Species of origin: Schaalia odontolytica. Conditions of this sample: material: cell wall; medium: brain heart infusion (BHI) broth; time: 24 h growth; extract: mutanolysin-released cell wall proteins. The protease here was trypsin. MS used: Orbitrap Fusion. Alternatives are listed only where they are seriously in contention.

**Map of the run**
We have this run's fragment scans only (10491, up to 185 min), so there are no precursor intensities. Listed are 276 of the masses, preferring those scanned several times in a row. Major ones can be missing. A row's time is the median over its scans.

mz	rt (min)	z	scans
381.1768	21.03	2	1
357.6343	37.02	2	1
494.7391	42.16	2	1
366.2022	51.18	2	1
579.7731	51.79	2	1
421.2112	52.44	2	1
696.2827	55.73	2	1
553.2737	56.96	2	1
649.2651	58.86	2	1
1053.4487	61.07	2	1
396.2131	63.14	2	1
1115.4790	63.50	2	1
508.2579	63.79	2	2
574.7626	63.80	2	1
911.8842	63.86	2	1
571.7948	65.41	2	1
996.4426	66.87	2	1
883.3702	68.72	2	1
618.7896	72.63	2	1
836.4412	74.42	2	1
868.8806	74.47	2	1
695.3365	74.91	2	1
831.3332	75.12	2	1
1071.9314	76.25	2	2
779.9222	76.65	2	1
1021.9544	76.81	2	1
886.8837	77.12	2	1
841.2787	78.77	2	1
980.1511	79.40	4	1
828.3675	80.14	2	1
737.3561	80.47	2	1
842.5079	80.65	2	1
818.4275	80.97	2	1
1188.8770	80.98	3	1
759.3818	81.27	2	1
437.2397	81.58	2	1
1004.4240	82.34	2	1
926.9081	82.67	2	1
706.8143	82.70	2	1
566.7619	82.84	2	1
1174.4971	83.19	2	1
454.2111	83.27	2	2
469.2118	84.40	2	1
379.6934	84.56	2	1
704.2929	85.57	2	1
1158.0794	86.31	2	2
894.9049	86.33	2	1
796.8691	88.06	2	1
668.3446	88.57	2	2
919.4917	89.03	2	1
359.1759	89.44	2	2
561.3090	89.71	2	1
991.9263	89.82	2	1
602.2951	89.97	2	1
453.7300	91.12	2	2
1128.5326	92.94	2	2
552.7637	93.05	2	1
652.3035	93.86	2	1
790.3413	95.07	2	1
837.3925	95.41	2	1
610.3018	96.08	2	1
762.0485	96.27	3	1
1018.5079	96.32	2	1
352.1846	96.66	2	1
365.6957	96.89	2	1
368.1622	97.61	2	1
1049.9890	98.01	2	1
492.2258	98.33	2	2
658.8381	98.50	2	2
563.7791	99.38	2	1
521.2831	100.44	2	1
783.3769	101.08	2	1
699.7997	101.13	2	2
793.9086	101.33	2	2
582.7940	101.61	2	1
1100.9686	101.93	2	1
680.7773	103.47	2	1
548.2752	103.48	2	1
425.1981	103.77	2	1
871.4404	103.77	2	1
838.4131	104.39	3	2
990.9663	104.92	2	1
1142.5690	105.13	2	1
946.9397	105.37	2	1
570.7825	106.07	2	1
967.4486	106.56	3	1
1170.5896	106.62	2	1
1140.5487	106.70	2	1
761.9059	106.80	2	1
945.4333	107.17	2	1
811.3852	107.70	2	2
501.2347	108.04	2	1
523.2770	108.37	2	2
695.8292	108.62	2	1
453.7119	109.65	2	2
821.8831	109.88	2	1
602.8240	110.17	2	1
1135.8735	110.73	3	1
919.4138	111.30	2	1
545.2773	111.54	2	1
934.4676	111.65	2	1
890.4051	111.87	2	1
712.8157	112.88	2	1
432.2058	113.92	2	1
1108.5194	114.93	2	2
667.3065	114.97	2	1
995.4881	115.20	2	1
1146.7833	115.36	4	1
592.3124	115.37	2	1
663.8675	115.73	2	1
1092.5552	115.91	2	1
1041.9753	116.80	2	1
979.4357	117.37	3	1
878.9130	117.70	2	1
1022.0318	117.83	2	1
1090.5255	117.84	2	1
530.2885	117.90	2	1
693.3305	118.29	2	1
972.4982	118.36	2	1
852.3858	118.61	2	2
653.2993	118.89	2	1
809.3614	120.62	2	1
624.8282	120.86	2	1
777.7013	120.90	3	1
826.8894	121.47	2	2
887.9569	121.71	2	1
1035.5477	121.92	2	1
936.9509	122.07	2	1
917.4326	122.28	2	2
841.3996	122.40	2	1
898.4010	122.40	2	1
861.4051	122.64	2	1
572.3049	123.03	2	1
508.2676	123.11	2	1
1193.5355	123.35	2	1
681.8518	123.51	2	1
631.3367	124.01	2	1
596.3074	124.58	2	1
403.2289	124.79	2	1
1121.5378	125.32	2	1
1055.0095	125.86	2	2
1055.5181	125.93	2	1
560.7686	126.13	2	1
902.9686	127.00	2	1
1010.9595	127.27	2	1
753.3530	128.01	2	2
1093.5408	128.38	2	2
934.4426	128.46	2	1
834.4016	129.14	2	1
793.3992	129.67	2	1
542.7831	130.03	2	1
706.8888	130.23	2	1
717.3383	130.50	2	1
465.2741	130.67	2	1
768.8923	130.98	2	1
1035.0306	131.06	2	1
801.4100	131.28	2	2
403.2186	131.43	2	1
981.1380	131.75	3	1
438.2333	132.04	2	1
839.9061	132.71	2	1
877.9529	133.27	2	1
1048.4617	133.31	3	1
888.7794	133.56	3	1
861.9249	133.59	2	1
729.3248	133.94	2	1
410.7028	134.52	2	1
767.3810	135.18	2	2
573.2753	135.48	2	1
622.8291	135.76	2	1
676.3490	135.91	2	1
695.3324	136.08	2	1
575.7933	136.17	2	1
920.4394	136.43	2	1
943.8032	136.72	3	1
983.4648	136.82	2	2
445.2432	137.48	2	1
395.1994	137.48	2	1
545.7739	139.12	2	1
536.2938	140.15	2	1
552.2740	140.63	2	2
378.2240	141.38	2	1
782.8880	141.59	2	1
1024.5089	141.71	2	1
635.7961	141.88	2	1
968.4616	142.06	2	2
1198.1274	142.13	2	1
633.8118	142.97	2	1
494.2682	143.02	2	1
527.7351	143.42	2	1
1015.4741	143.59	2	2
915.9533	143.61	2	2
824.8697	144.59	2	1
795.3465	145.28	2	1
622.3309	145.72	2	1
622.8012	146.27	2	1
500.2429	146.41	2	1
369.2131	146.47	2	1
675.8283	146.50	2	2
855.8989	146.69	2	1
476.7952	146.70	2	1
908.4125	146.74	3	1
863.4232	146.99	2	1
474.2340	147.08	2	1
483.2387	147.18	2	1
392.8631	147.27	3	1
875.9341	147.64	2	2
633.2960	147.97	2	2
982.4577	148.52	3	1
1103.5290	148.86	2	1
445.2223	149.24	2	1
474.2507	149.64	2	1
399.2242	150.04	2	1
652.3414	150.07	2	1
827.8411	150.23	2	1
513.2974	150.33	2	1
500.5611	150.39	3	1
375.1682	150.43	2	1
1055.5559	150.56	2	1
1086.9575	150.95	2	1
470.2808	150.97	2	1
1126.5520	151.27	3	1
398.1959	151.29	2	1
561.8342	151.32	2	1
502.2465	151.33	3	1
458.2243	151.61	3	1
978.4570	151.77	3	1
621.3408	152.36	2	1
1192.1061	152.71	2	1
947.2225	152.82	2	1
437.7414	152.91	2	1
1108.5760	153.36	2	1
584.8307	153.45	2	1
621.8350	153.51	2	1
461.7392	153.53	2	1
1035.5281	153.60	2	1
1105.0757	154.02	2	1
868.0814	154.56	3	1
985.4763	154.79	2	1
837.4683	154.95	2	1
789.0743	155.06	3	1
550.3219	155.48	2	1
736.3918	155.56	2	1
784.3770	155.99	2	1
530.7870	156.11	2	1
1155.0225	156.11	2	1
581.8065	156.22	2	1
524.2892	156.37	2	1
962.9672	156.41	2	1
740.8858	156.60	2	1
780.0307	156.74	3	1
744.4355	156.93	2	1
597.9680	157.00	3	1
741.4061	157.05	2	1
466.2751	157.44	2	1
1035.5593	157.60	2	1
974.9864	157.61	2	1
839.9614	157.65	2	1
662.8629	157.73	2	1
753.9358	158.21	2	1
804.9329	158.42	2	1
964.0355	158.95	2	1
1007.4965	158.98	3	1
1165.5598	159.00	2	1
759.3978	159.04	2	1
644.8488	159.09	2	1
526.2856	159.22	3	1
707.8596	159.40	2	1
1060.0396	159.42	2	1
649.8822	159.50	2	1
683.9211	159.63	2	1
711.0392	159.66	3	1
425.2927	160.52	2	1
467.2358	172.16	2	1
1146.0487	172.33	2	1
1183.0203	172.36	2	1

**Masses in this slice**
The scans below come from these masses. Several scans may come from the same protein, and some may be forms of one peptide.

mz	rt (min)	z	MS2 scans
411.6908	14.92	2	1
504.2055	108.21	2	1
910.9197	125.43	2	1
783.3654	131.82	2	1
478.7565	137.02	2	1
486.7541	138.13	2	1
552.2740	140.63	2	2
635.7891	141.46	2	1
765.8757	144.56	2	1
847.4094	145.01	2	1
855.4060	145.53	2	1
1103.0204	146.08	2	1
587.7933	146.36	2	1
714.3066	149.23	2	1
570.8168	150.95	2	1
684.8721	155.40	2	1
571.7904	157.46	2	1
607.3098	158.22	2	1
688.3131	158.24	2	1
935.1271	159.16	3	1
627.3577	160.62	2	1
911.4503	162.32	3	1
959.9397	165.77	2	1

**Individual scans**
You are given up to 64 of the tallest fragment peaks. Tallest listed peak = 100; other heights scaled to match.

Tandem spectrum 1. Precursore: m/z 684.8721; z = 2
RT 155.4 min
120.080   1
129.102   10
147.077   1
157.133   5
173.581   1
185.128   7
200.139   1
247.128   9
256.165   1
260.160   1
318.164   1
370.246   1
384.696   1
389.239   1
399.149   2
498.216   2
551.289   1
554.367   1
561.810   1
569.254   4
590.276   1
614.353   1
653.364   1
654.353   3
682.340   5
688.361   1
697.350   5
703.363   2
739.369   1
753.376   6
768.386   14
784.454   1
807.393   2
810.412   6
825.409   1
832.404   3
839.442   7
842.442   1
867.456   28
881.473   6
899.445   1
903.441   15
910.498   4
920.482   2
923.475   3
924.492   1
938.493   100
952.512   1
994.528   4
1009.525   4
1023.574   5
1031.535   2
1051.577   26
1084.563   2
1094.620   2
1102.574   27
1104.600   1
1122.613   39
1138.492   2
Candidates, best first: {"AGLKPGEDVALALD": "99%"}
Annotation: 247.128 [y2+]; 318.164 [y3+]; 370.246 [b4+]; 653.364 [b7+]; 768.386 [b8+]; 384.696 [b8++]; 867.456 [b9+]; 938.493 [b10+]; 1051.577 [b11+]; 1122.613 [b12+]; 561.810 [b12++]; 920.482 [b10-H2O+]; 1104.600 [b12-H2O+]; 910.498 [a10+]; 1094.620 [a12+]; 157.133 [int(AL-CO)]; 185.128 [int(AL)]; 256.165 [int(ALA)]; 399.149 [int(PGED)]; 498.216 [int(PGEDV)]; 569.254 [int(PGEDVA)]

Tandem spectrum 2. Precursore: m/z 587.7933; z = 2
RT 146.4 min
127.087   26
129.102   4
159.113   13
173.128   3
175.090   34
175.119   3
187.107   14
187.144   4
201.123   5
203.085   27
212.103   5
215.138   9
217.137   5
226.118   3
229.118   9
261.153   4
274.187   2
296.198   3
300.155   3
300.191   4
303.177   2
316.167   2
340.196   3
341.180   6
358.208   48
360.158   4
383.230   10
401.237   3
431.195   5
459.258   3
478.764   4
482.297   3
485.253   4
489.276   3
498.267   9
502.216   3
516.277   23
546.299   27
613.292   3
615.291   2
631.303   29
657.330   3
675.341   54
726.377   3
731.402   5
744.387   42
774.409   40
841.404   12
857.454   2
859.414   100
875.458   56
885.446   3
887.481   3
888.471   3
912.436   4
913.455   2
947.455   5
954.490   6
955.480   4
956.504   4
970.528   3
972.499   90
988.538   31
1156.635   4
Candidates, best first: {"AMLDLDGTPNK": "50%", "AMIDLDGTPNK": "50%"}
I/L variants: identical fragment masses.
Annotation, assuming the first: 261.153 [y2+]; 358.208 [y3+]; 459.258 [y4+]; 516.277 [y5+]; 631.303 [y6+]; 744.387 [y7+]; 859.414 [y8+]; 972.499 [y9+]; 203.085 [b2+]; 316.167 [b3+]; 431.195 [b4+]; 129.102 [y1-H2O+]; 340.196 [y3-H2O+]; 341.180 [y3-NH3+]; 498.267 [y5-H2O+]; 613.292 [y6-H2O+]; 726.377 [y7-H2O+]; 841.404 [y8-H2O+]; 954.490 [y9-H2O+]; 955.480 [y9-NH3+]; 175.090 [a2+]; 201.123 [int(LD-CO)]; 212.103 [int(PN)]; 229.118 [int(LD)]; 360.158 [int(MLD)]

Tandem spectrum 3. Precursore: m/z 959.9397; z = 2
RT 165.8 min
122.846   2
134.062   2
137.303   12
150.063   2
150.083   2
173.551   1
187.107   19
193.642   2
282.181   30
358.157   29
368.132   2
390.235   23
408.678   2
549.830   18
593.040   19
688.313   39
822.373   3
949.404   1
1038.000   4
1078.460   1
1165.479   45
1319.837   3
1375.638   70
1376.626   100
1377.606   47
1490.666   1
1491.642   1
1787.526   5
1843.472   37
Candidates, best first: {"VSIEDPLSEDEWDAWK": "90%"}
Annotation: 949.404 [y7+]; 1078.460 [y8+]; 1165.479 [y9+]; 1375.638 [y11+]; 688.313 [y11++]; 1490.666 [y12+]; 187.107 [b2+]; 282.181 [b3-H2O+]

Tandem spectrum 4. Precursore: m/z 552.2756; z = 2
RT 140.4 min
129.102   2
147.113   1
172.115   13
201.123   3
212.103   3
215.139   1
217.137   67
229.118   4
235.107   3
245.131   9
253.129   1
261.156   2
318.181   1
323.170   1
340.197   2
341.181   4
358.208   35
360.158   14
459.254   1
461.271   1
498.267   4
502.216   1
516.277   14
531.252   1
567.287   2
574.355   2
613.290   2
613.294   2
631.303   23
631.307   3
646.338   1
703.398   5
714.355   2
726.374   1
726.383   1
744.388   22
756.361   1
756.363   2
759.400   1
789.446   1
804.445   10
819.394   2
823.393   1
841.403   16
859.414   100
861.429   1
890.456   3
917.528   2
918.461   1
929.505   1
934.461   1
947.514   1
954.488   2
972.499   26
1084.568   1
Candidates, best first: {"MLDLDGTPNK": "50%", "MIDLDGTPNK": "50%"}
I/L variants: identical fragment masses.
Annotation, assuming the first: 147.113 [y1+]; 261.156 [y2+]; 358.208 [y3+]; 459.254 [y4+]; 516.277 [y5+]; 631.303 [y6+]; 744.388 [y7+]; 859.414 [y8+]; 972.499 [y9+]; 245.131 [b2+]; 360.158 [b3+]; 129.102 [y1-H2O+]; 340.197 [y3-H2O+]; 341.181 [y3-NH3+]; 498.267 [y5-H2O+]; 613.294 [y6-H2O+]; 726.374 [y7-H2O+]; 841.403 [y8-H2O+]; 954.488 [y9-H2O+]; 217.137 [a2+]; 201.123 [int(LD-CO)]; 212.103 [int(PN)]; 229.118 [int(LD)]

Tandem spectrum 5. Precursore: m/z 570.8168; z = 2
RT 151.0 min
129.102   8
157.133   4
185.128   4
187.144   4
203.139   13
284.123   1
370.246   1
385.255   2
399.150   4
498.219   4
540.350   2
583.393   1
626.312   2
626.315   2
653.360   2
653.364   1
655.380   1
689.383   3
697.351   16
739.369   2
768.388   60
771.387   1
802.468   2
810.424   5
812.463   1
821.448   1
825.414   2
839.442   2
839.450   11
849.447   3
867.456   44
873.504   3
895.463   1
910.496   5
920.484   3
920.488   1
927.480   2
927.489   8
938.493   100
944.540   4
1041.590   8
Relative to scan 1, the neutral mass is about 228.11 Da lighter. Shared peaks include scan 1's b4+, b7+, b8+, b9+ and b10+.
Candidates, best first: {"AGLKPGEDVALA": "90%"}
Annotation: 203.139 [y2+]; 771.387 [y8+]; 370.246 [b4+]; 653.364 [b7+]; 768.388 [b8+]; 867.456 [b9+]; 938.493 [b10+]; 185.128 [y2-H2O+]; 849.447 [b9-H2O+]; 920.484 [b10-H2O+]; 910.496 [a10+]; 284.123 [int(PGE)]; 399.150 [int(PGED)]; 498.219 [int(PGEDV)]

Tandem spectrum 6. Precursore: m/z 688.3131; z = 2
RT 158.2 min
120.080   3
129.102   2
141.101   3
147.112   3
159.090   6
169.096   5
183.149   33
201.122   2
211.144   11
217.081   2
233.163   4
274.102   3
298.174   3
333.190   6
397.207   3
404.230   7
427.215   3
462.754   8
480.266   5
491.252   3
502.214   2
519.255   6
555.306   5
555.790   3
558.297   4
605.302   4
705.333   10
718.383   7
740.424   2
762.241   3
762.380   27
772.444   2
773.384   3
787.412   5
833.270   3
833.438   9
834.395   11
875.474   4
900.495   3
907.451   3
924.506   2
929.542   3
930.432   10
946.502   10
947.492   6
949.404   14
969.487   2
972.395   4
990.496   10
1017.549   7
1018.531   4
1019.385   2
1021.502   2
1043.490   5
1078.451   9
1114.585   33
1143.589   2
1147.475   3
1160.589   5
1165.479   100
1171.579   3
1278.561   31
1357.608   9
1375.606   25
Compared with scan 3, this peptide measures about 543.25 Da lighter. Recurring here: that scan's y7+, y8+ and y9+.
Candidates, best first: {"PLSEDEWDAWK": "99%"}
Annotation: 147.112 [y1+]; 333.190 [y2+]; 404.230 [y3+]; 519.255 [y4+]; 705.333 [y5+]; 949.404 [y7+]; 1078.451 [y8+]; 1165.479 [y9+]; 1278.561 [y10+]; 211.144 [b2+]; 298.174 [b3+]; 427.215 [b4+]; 972.395 [b8+]; 129.102 [y1-H2O+]; 1147.475 [y9-H2O+]; 183.149 [a2+]; 1375.606 [precursor+]; 201.122 [int(LS)]; 217.081 [int(SE)]; 159.090 [immonium W]

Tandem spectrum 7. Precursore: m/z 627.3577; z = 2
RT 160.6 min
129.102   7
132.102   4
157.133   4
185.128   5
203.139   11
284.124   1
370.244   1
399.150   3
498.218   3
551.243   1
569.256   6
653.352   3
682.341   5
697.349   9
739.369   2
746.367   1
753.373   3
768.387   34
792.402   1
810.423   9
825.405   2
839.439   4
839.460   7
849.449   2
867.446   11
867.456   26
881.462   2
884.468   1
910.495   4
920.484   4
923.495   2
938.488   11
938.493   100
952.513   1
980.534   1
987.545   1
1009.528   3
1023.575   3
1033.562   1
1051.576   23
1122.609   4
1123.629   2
Compared with scan 5, this peptide measures about 113.08 Da heavier. Recurring here: that scan's b4+, b8+, b9+ and b10+. Shifted by that mass: that scan's y8+ to 884.468 (y9+ here).
Candidates, best first: {"AGLKPGEDVALAL": "99%"}
Annotation: 132.102 [y1+]; 203.139 [y2+]; 884.468 [y9+]; 370.244 [b4+]; 768.387 [b8+]; 867.456 [b9+]; 938.493 [b10+]; 1051.576 [b11+]; 1122.609 [b12+]; 185.128 [y2-H2O+]; 849.449 [b9-H2O+]; 920.484 [b10-H2O+]; 1033.562 [b11-H2O+]; 839.460 [a9+]; 910.495 [a10+]; 1023.575 [a11+]; 284.124 [int(PGE)]; 399.150 [int(PGED)]; 498.218 [int(PGEDV)]; 569.256 [int(PGEDVA)]

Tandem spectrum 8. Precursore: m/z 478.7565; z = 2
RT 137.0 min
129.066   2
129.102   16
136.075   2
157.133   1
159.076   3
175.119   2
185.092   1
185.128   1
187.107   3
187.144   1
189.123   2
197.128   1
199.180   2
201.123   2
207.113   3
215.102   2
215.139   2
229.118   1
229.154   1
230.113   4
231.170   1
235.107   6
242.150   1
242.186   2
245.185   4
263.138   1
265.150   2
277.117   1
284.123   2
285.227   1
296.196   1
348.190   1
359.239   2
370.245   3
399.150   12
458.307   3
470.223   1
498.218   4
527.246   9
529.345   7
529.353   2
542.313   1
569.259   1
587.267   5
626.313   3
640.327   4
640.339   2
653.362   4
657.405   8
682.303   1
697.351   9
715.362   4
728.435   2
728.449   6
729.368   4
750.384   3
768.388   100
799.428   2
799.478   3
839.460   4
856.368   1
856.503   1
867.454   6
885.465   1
Relative to scan 5, the neutral mass is about 184.12 Da lighter. Shared peaks include that scan's b4+, b7+, b8+ and b9+. Moved by the same mass: scan 5's y8+ to 587.267 (y6+ here).
Candidates, best first: {"AGLKPGEDVA": "99%"}
Annotation: 189.123 [y2+]; 587.267 [y6+]; 715.362 [y7+]; 885.465 [y9+]; 129.066 [b2+]; 242.150 [b3+]; 370.245 [b4+]; 653.362 [b7+]; 768.388 [b8+]; 867.454 [b9+]; 569.259 [y6-H2O+]; 697.351 [y7-H2O+]; 750.384 [b8-H2O+]; 839.460 [a9+]; 187.107 [int(DV-CO)]; 215.102 [int(DV)]; 242.186 [int(LK)]; 284.123 [int(PGE)]; 399.150 [int(PGED)]; 498.218 [int(PGEDV)]

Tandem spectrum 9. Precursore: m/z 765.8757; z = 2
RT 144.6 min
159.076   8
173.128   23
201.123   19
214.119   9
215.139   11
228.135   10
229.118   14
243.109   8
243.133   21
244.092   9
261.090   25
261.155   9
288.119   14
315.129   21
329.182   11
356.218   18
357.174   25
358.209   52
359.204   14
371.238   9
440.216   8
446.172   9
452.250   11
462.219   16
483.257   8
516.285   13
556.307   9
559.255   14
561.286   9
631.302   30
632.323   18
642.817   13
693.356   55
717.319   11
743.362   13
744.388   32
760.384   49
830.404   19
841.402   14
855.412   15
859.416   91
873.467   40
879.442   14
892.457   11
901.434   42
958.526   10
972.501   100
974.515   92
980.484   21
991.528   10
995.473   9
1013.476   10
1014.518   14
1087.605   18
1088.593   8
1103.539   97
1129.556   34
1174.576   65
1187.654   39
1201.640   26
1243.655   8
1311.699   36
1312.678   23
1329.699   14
Candidates, best first: {"IDQAMLDLDGTPNK": "50%", "IDQAMIDLDGTPNK": "50%"}
I/L variants: identical fragment masses.
Annotation, assuming the first: 261.155 [y2+]; 358.209 [y3+]; 631.302 [y6+]; 744.388 [y7+]; 859.416 [y8+]; 972.501 [y9+]; 1103.539 [y10+]; 1174.576 [y11+]; 229.118 [b2+]; 357.174 [b3+]; 559.255 [b5+]; 841.402 [y8-H2O+]; 642.817 [y12-H2O++]; 201.123 [a2+]; 329.182 [a3+]; 315.129 [int(DQA)]; 446.172 [int(DQAM)]

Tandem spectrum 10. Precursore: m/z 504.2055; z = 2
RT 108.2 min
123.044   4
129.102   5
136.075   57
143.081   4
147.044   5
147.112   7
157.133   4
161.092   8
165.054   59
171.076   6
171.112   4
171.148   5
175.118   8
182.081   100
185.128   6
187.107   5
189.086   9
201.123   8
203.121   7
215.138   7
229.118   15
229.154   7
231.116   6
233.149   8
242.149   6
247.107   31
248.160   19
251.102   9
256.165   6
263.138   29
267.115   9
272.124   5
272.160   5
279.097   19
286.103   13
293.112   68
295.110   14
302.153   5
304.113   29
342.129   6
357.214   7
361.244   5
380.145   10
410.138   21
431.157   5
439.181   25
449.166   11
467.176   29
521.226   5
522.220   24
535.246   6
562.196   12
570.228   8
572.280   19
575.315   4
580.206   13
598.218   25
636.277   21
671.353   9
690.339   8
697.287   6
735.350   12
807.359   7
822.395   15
Candidates, best first: {"STDYMVEY": "99%"}
Annotation: 182.081 [y1+]; 189.086 [b2+]; 304.113 [b3+]; 467.176 [b4+]; 598.218 [b5+]; 697.287 [b6+]; 293.112 [y2-H2O+]; 171.076 [b2-H2O+]; 286.103 [b3-H2O+]; 449.166 [b4-H2O+]; 580.206 [b5-H2O+]; 161.092 [a2+]; 439.181 [a4+]; 201.123 [int(VE-CO)]; 203.121 [int(MV-CO)]; 229.118 [int(VE)]; 231.116 [int(MV)]; 251.102 [int(DY-CO)]; 267.115 [int(YM-CO)]; 279.097 [int(DY)]; 295.110 [int(YM)]; 380.145 [int(TDY)]; 410.138 [int(DYM)]; 136.075 [immonium Y]

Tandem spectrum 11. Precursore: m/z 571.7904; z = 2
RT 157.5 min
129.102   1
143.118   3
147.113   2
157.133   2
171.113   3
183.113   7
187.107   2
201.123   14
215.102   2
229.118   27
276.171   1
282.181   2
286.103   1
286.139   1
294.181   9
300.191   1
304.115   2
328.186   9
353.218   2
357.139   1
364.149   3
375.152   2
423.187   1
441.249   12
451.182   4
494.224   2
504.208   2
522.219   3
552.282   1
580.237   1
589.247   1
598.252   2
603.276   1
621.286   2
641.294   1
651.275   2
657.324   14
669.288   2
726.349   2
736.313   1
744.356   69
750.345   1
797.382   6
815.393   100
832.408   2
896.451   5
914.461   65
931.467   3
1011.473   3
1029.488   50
Candidates, best first: {"LDVASSEFFK": "99%"}
Annotation: 147.113 [y1+]; 294.181 [y2+]; 441.249 [y3+]; 657.324 [y5+]; 744.356 [y6+]; 815.393 [y7+]; 914.461 [y8+]; 1029.488 [y9+]; 229.118 [b2+]; 328.186 [b3+]; 129.102 [y1-H2O+]; 276.171 [y2-H2O+]; 552.282 [y4-H2O+]; 726.349 [y6-H2O+]; 797.382 [y7-H2O+]; 896.451 [y8-H2O+]; 1011.473 [y9-H2O+]; 201.123 [a2+]; 300.191 [a3+]; 143.118 [int(VA-CO)]; 171.113 [int(VA)]; 187.107 [int(DV-CO)]; 215.102 [int(DV)]; 286.103 [int(SSE-H2O)]; 286.139 [int(DVA)]; 304.115 [int(SSE)]; 364.149 [int(SEF)]; 375.152 [int(ASSE)]; 451.182 [int(SSEF)]

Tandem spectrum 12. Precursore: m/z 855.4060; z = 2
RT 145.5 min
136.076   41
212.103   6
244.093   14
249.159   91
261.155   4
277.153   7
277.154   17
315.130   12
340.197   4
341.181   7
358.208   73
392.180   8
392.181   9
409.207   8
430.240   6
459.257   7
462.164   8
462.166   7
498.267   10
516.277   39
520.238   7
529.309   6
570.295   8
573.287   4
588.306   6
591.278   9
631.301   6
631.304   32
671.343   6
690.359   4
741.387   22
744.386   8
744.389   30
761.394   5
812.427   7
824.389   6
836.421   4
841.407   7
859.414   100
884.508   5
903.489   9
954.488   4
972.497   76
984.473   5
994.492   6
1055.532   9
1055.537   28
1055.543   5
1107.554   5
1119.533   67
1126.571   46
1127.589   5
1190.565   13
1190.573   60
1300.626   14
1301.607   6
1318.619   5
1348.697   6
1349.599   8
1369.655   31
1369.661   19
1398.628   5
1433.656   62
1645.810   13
Candidates, best first: {"YIDQAM[Oxidation]LDLDGTPNK": "50%", "YIDQAM[Oxidation]IDLDGTPNK": "50%"}
I/L variants: identical fragment masses.
Annotation, assuming the first: 261.155 [y2+]; 358.208 [y3+]; 459.257 [y4+]; 516.277 [y5+]; 631.304 [y6+]; 744.389 [y7+]; 859.414 [y8+]; 972.497 [y9+]; 1119.533 [y10+]; 1190.573 [y11+]; 1318.619 [y12+]; 1433.656 [y13+]; 277.154 [b2+]; 392.181 [b3+]; 520.238 [b4+]; 591.278 [b5+]; 340.197 [y3-H2O+]; 341.181 [y3-NH3+]; 498.267 [y5-H2O+]; 841.407 [y8-H2O+]; 954.488 [y9-H2O+]; 1055.537 [y10-CH4SO+]; 1126.571 [y11-CH4SO+]; 1300.626 [y12-H2O+]; 1301.607 [y12-NH3+]; 1369.655 [y13-CH4SO+]; 249.159 [a2+]; 212.103 [int(PN)]; 244.093 [int(DQ)]; 315.130 [int(DQA)]; 462.164 [int(DQAM[Oxidation])]; 136.076 [immonium Y]

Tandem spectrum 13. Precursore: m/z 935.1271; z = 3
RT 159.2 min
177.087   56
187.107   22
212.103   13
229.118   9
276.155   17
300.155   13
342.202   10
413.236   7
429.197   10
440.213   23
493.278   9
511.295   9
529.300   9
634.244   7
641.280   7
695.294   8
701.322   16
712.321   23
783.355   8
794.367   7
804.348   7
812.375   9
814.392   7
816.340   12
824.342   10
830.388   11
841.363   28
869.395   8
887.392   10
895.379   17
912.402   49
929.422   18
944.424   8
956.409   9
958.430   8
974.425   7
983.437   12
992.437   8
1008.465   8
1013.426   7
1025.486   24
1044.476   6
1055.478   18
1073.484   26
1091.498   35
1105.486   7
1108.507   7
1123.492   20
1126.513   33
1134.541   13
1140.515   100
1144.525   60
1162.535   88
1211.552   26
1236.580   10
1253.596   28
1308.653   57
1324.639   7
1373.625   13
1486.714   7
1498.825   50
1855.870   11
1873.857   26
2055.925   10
Candidates, best first: {"GLSTGLGDEGGFAPNLDSNAEALDLIVSA": "90%"}
Annotation: 177.087 [y2+]; 276.155 [y3+]; 529.300 [b6+]; 830.388 [b9+]; 944.424 [b11+]; 1091.498 [b12+]; 1162.535 [b13+]; 1373.625 [b15+]; 1486.714 [b16+]; 1873.857 [b20+]; 812.375 [b9-H2O+]; 869.395 [b10-H2O+]; 1073.484 [b12-H2O+]; 1144.525 [b13-H2O+]; 2055.925 [b22-H2O+]; 1134.541 [a13+]; 300.155 [int(ALD)]; 342.202 [int(LDL)]; 413.236 [int(ALDL)]; 429.197 [int(EALD)]; 440.213 [int(PNLD)]

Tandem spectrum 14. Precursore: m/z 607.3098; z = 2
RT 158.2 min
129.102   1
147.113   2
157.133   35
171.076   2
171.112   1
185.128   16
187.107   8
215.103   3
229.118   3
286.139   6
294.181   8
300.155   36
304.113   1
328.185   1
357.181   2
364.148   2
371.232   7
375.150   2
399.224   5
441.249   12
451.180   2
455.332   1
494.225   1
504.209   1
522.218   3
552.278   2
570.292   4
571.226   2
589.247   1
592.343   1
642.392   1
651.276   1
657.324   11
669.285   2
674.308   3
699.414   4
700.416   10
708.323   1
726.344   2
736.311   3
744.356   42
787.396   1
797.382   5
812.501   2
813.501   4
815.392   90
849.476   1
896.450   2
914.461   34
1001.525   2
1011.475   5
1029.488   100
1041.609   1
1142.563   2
Compared with scan 11, the neutral mass is about 71.04 Da heavier. Recurring here: that scan's y1+, y2+, y3+, y5+, y6+, y7+, y8+ and y9+. Shifted by that mass: that scan's b2+ to 300.155 (b3+ here), b3+ to 399.224 (b4+ here).
Candidates, best first: {"ALDVASSEFFK": "99%"}
Annotation: 147.113 [y1+]; 294.181 [y2+]; 441.249 [y3+]; 570.292 [y4+]; 657.324 [y5+]; 744.356 [y6+]; 815.392 [y7+]; 914.461 [y8+]; 1029.488 [y9+]; 1142.563 [y10+]; 185.128 [b2+]; 300.155 [b3+]; 399.224 [b4+]; 129.102 [y1-H2O+]; 552.278 [y4-H2O+]; 726.344 [y6-H2O+]; 797.382 [y7-H2O+]; 896.450 [y8-H2O+]; 1011.475 [y9-H2O+]; 157.133 [a2+]; 171.112 [int(VA)]; 187.107 [int(DV-CO)]; 215.103 [int(DV)]; 229.118 [int(LD)]; 286.139 [int(DVA)]; 304.113 [int(SSE)]; 328.185 [int(LDV)]; 364.148 [int(SEF)]; 375.150 [int(ASSE)]; 451.180 [int(SSEF)]

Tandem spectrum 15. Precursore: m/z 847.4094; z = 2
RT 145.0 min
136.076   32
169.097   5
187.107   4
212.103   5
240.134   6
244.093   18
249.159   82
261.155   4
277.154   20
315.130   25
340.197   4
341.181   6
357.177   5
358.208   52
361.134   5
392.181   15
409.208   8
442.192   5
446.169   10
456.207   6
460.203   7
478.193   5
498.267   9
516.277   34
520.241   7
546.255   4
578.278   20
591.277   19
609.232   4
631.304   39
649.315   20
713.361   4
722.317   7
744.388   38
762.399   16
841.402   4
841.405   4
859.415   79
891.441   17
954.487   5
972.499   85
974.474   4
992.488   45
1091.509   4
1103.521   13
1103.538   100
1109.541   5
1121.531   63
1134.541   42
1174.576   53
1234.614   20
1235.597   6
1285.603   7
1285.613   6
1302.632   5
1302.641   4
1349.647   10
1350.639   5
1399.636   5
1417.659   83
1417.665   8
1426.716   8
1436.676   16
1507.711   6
Candidates, best first: {"YIDQAMLDLDGTPNK": "50%", "YIDQAMIDLDGTPNK": "50%"}
I/L variants: identical fragment masses.
Annotation, assuming the first: 261.155 [y2+]; 358.208 [y3+]; 516.277 [y5+]; 631.304 [y6+]; 744.388 [y7+]; 859.415 [y8+]; 972.499 [y9+]; 1103.538 [y10+]; 1174.576 [y11+]; 1302.632 [y12+]; 1417.665 [y13+]; 277.154 [b2+]; 392.181 [b3+]; 520.241 [b4+]; 591.277 [b5+]; 722.317 [b6+]; 340.197 [y3-H2O+]; 341.181 [y3-NH3+]; 498.267 [y5-H2O+]; 841.405 [y8-H2O+]; 954.487 [y9-H2O+]; 1285.613 [y12-NH3+]; 249.159 [a2+]; 212.103 [int(PN)]; 244.093 [int(DQ)]; 315.130 [int(DQA)]; 357.177 [int(IDQ)]; 446.169 [int(DQAM)]; 136.076 [immonium Y]

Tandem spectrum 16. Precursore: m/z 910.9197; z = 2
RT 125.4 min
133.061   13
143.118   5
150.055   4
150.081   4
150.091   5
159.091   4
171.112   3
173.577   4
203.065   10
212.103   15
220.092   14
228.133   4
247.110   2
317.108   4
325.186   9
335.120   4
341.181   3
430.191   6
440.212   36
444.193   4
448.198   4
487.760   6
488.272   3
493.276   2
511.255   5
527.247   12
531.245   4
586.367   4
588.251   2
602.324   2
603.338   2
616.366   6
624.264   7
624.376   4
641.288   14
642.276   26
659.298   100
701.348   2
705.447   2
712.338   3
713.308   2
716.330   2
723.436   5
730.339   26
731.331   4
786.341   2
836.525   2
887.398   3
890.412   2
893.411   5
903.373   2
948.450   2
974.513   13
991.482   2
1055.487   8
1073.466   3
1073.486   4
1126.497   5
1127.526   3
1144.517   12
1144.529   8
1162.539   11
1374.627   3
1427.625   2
Candidates, best first: {"GLSTGLGDEGGFAPNLDSN": "99%"}
Annotation: 133.061 [y1+]; 220.092 [y2+]; 335.120 [y3+]; 448.198 [y4+]; 659.298 [y6+]; 730.339 [y7+]; 171.112 [b2+]; 701.348 [b8+]; 887.398 [b10+]; 1162.539 [b13+]; 203.065 [y2-NH3+]; 317.108 [y3-H2O+]; 430.191 [y4-H2O+]; 641.288 [y6-H2O+]; 642.276 [y6-NH3+]; 713.308 [y7-NH3+]; 341.181 [b4-H2O+]; 1073.486 [b12-H2O+]; 1144.529 [b13-H2O+]; 143.118 [a2+]; 212.103 [int(PN)]; 228.133 [int(NL)]; 325.186 [int(PNL)]; 440.212 [int(PNLD)]; 527.247 [int(PNLDS)]

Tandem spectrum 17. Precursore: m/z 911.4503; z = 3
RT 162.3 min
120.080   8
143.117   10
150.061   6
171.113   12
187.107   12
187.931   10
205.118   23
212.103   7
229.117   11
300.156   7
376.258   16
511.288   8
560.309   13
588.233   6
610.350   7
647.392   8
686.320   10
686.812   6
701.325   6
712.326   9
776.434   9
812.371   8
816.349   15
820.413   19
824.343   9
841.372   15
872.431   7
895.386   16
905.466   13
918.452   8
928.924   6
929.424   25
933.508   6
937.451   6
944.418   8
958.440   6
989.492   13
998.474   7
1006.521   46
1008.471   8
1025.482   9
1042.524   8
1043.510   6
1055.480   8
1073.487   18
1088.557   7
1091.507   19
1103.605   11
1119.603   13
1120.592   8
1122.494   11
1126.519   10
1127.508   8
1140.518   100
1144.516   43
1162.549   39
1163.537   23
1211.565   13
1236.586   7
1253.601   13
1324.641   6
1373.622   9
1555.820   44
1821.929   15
Compared with scan 13, this peptide measures about 71.03 Da lighter. Shared peaks include scan 13's b11+, b12+, b13+ and b15+. Shifted by that mass: that scan's y3+ to 205.118 (y2+ here).
Candidates, best first: {"GLSTGLGDEGGFAPNLDSNAEALDLIVS": "60%"}
Annotation: 205.118 [y2+]; 171.113 [b2+]; 944.418 [b11+]; 1091.507 [b12+]; 1162.549 [b13+]; 1373.622 [b15+]; 187.107 [y2-H2O+]; 511.288 [b6-H2O+]; 812.371 [b9-H2O+]; 1073.487 [b12-H2O+]; 1144.516 [b13-H2O+]; 143.117 [a2+]; 300.156 [int(ALD)]; 120.080 [immonium F]

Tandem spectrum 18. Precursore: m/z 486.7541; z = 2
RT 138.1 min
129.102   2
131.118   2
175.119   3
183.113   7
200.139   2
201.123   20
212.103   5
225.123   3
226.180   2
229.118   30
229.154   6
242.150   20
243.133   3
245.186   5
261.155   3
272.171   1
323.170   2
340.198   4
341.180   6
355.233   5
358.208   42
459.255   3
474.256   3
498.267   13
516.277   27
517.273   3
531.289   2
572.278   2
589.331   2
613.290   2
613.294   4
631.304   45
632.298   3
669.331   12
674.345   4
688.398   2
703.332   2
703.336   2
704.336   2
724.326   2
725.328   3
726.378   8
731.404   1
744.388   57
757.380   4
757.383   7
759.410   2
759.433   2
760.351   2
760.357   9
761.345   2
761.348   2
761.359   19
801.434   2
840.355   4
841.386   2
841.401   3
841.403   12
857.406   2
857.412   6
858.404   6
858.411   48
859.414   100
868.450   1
Candidates, best first: {"LDLDGTPNK": "50%", "IDLDGTPNK": "50%"}
I/L variants: identical fragment masses.
Annotation, assuming the first: 261.155 [y2+]; 358.208 [y3+]; 459.255 [y4+]; 516.277 [y5+]; 631.304 [y6+]; 744.388 [y7+]; 859.414 [y8+]; 229.118 [b2+]; 129.102 [y1-H2O+]; 340.198 [y3-H2O+]; 341.180 [y3-NH3+]; 498.267 [y5-H2O+]; 613.294 [y6-H2O+]; 726.378 [y7-H2O+]; 841.403 [y8-H2O+]; 201.123 [a2+]; 212.103 [int(PN)]

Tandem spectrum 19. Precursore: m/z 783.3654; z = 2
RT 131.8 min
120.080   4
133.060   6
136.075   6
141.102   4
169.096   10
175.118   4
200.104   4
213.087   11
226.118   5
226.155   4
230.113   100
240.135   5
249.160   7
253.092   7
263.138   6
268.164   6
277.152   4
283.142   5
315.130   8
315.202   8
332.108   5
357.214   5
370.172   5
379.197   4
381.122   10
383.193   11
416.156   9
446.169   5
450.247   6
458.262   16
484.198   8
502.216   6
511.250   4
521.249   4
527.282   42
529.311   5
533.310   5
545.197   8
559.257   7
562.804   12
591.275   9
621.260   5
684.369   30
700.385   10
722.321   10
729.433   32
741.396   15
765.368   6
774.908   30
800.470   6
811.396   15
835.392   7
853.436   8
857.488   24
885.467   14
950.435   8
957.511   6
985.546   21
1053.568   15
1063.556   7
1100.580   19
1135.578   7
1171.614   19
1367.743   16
Candidates, best first: {"YIDQAMLDLDGTPN": "50%", "YIDQAMIDLDGTPN": "50%"}
I/L variants: identical fragment masses.
Annotation, assuming the first: 133.060 [y1+]; 230.113 [y2+]; 277.152 [b2+]; 591.275 [b5+]; 722.321 [b6+]; 835.392 [b7+]; 950.435 [b8+]; 213.087 [y2-NH3+]; 370.172 [y4-H2O+]; 249.160 [a2+]; 315.130 [int(DQA)]; 446.169 [int(DQAM)]; 136.075 [immonium Y]

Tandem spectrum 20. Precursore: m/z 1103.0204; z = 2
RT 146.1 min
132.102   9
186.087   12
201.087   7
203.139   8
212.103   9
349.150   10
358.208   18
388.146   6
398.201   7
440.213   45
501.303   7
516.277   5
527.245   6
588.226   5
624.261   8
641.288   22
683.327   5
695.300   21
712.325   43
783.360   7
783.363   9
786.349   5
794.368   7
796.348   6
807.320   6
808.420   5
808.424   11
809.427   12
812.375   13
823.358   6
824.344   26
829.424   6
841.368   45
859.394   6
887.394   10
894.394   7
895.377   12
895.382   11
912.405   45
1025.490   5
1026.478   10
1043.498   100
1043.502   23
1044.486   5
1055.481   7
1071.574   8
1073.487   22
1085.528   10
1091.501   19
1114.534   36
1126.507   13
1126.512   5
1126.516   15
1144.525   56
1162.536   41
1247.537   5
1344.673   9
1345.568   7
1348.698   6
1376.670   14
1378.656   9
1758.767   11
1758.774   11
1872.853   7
Relative to scan 16, this peptide measures about 384.20 Da heavier. Recurring here: scan 16's b13+. Shifted by that mass: that scan's y6+ to 1043.502 (y10+ here), y7+ to 1114.534 (y11+ here).
Candidates, best first: {"GLSTGLGDEGGFAPNLDSNAEAL": "60%"}
Annotation: 132.102 [y1+]; 203.139 [y2+]; 1043.502 [y10+]; 1114.534 [y11+]; 1091.501 [b12+]; 1162.536 [b13+]; 1025.490 [y10-H2O+]; 1026.478 [y10-NH3+]; 398.201 [b5-H2O+]; 812.375 [b9-H2O+]; 1073.487 [b12-H2O+]; 1144.525 [b13-H2O+]; 388.146 [int(DSNA)]; 440.213 [int(PNLD)]; 527.245 [int(PNLDS)]; 641.288 [int(PNLDSN)]

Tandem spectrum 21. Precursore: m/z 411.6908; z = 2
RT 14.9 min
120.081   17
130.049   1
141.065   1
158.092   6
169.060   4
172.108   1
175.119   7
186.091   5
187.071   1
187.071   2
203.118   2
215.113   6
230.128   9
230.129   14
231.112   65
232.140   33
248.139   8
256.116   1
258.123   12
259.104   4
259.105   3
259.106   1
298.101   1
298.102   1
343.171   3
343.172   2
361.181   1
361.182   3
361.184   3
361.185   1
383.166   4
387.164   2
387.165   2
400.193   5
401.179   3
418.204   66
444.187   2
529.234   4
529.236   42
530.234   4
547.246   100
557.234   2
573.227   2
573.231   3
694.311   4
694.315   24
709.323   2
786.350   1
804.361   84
Candidates, best first: {"QFEGEGR": "99%"}
Annotation: 175.119 [y1+]; 232.140 [y2+]; 361.184 [y3+]; 418.204 [y4+]; 547.246 [y5+]; 694.315 [y6+]; 158.092 [y1-NH3+]; 215.113 [y2-NH3+]; 343.172 [y3-H2O+]; 400.193 [y4-H2O+]; 401.179 [y4-NH3+]; 529.236 [y5-H2O+]; 258.123 [b2-H2O+]; 259.106 [b2-NH3+]; 387.165 [b3-H2O+]; 444.187 [b4-H2O+]; 573.231 [b5-H2O+]; 248.139 [a2+]; 169.060 [int(EG-H2O)]; 187.071 [int(EG)]; 120.081 [immonium F]

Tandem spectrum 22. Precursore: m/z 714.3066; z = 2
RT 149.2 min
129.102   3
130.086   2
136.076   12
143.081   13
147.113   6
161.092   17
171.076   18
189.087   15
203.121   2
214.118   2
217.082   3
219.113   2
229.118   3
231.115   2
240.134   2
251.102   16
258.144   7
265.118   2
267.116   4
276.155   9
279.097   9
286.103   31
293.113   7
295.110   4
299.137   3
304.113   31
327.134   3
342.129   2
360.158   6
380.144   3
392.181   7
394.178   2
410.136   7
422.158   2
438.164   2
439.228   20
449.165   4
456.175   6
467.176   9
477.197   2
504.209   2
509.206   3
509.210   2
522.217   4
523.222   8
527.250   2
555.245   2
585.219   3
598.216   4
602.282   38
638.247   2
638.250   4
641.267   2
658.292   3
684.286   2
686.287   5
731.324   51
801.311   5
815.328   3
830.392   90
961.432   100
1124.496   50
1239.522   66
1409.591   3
Against scan 10, the neutral mass is about 420.20 Da heavier. The peaks in common include scan 10's b2+, b3+, b4+ and b5+. Moved by the same mass: scan 10's y1+ to 602.282 (y4+ here).
Candidates, best first: {"STDYMVEYYEK": "99%"}
Annotation: 147.113 [y1+]; 276.155 [y2+]; 602.282 [y4+]; 731.324 [y5+]; 830.392 [y6+]; 961.432 [y7+]; 1124.496 [y8+]; 1239.522 [y9+]; 189.087 [b2+]; 304.113 [b3+]; 467.176 [b4+]; 598.216 [b5+]; 129.102 [y1-H2O+]; 130.086 [y1-NH3+]; 258.144 [y2-H2O+]; 171.076 [b2-H2O+]; 286.103 [b3-H2O+]; 449.165 [b4-H2O+]; 161.092 [a2+]; 203.121 [int(MV-CO)]; 217.082 [int(TD)]; 229.118 [int(VE)]; 231.115 [int(MV)]; 251.102 [int(DY-CO)]; 265.118 [int(EY-CO)]; 267.116 [int(YM-CO)]; 279.097 [int(DY)]; 293.113 [int(EY)]; 295.110 [int(YM)]; 299.137 [int(YY-CO)]; 327.134 [int(YY)]; 360.158 [int(MVE)]; 380.144 [int(TDY)]; 392.181 [int(VEY)]; 394.178 [int(YMV)]; 410.136 [int(DYM)]; 438.164 [int(EYY-H2O)]; 456.175 [int(EYY)]; 509.206 [int(DYMV)]; 523.222 [int(YMVE)]; 555.245 [int(VEYY)]; 585.219 [int(EYYE)]; 136.076 [immonium Y]

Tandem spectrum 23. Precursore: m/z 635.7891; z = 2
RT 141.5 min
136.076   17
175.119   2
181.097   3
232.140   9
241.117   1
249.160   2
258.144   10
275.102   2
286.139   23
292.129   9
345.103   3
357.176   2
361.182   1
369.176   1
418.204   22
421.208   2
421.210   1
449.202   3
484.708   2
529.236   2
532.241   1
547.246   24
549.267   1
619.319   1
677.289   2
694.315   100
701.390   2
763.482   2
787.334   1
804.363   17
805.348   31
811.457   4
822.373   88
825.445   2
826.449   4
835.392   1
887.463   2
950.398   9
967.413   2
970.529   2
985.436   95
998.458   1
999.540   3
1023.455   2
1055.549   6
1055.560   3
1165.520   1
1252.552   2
Compared with scan 21, the neutral mass is about 448.20 Da heavier. Shared peaks include that scan's y1+, y2+, y3+, y4+, y5+ and y6+.
Candidates, best first: {"DGLYQFEGEGR": "99%"}
Annotation: 175.119 [y1+]; 232.140 [y2+]; 361.182 [y3+]; 418.204 [y4+]; 547.246 [y5+]; 694.315 [y6+]; 822.373 [y7+]; 985.436 [y8+]; 286.139 [b3+]; 449.202 [b4+]; 529.236 [y5-H2O+]; 677.289 [y6-NH3+]; 804.363 [y7-H2O+]; 805.348 [y7-NH3+]; 484.708 [y8-NH3++]; 258.144 [a3+]; 421.208 [a4+]; 292.129 [int(YQ)]; 136.076 [immonium Y]

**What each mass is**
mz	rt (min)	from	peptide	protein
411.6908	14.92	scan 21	QFEGEGR	eno
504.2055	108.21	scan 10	STDYMVEY	eno
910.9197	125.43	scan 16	GLSTGLGDEGGFAPNLDSN	eno
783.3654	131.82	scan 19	YIDQAMLDLDGTPN (I or L uncertain)	eno
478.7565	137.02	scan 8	AGLKPGEDVA	eno
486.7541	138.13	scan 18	LDLDGTPNK (I or L uncertain)	eno
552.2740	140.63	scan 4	MLDLDGTPNK (I or L uncertain)	eno
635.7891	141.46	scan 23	DGLYQFEGEGR	eno
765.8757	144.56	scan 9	IDQAMLDLDGTPNK (I or L uncertain)	eno
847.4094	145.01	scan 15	YIDQAMLDLDGTPNK (I or L uncertain)	eno
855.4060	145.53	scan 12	YIDQAM[Oxidation]LDLDGTPNK (I or L uncertain)	eno
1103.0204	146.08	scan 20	GLSTGLGDEGGFAPNLDSNAEAL (uncertain)	eno, if the peptide is right
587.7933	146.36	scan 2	AMLDLDGTPNK (I or L uncertain)	eno
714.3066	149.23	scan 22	STDYMVEYYEK	eno
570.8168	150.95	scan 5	AGLKPGEDVALA	eno
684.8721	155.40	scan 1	AGLKPGEDVALALD	eno
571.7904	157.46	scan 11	LDVASSEFFK	eno
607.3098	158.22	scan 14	ALDVASSEFFK	eno
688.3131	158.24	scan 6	PLSEDEWDAWK	eno
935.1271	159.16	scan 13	GLSTGLGDEGGFAPNLDSNAEALDLIVSA	eno
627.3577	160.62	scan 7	AGLKPGEDVALAL	eno
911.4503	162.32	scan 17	GLSTGLGDEGGFAPNLDSNAEALDLIVS (uncertain)	eno, if the peptide is right
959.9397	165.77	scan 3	VSIEDPLSEDEWDAWK	eno

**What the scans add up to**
- Scans 1, 2, 3, 4, 5, 6, 7, 8, 9, 10, 11, 12, 13, 14, 15, 16, 18, 19, 21, 22 and 23: 20 peptides of Enolase (eno, A0A2I1HYN2). These scans cover residues 110-124, 218-246, 250-293 and 301-316 of its 446 residues. Scans 17 and 20 may belong here too.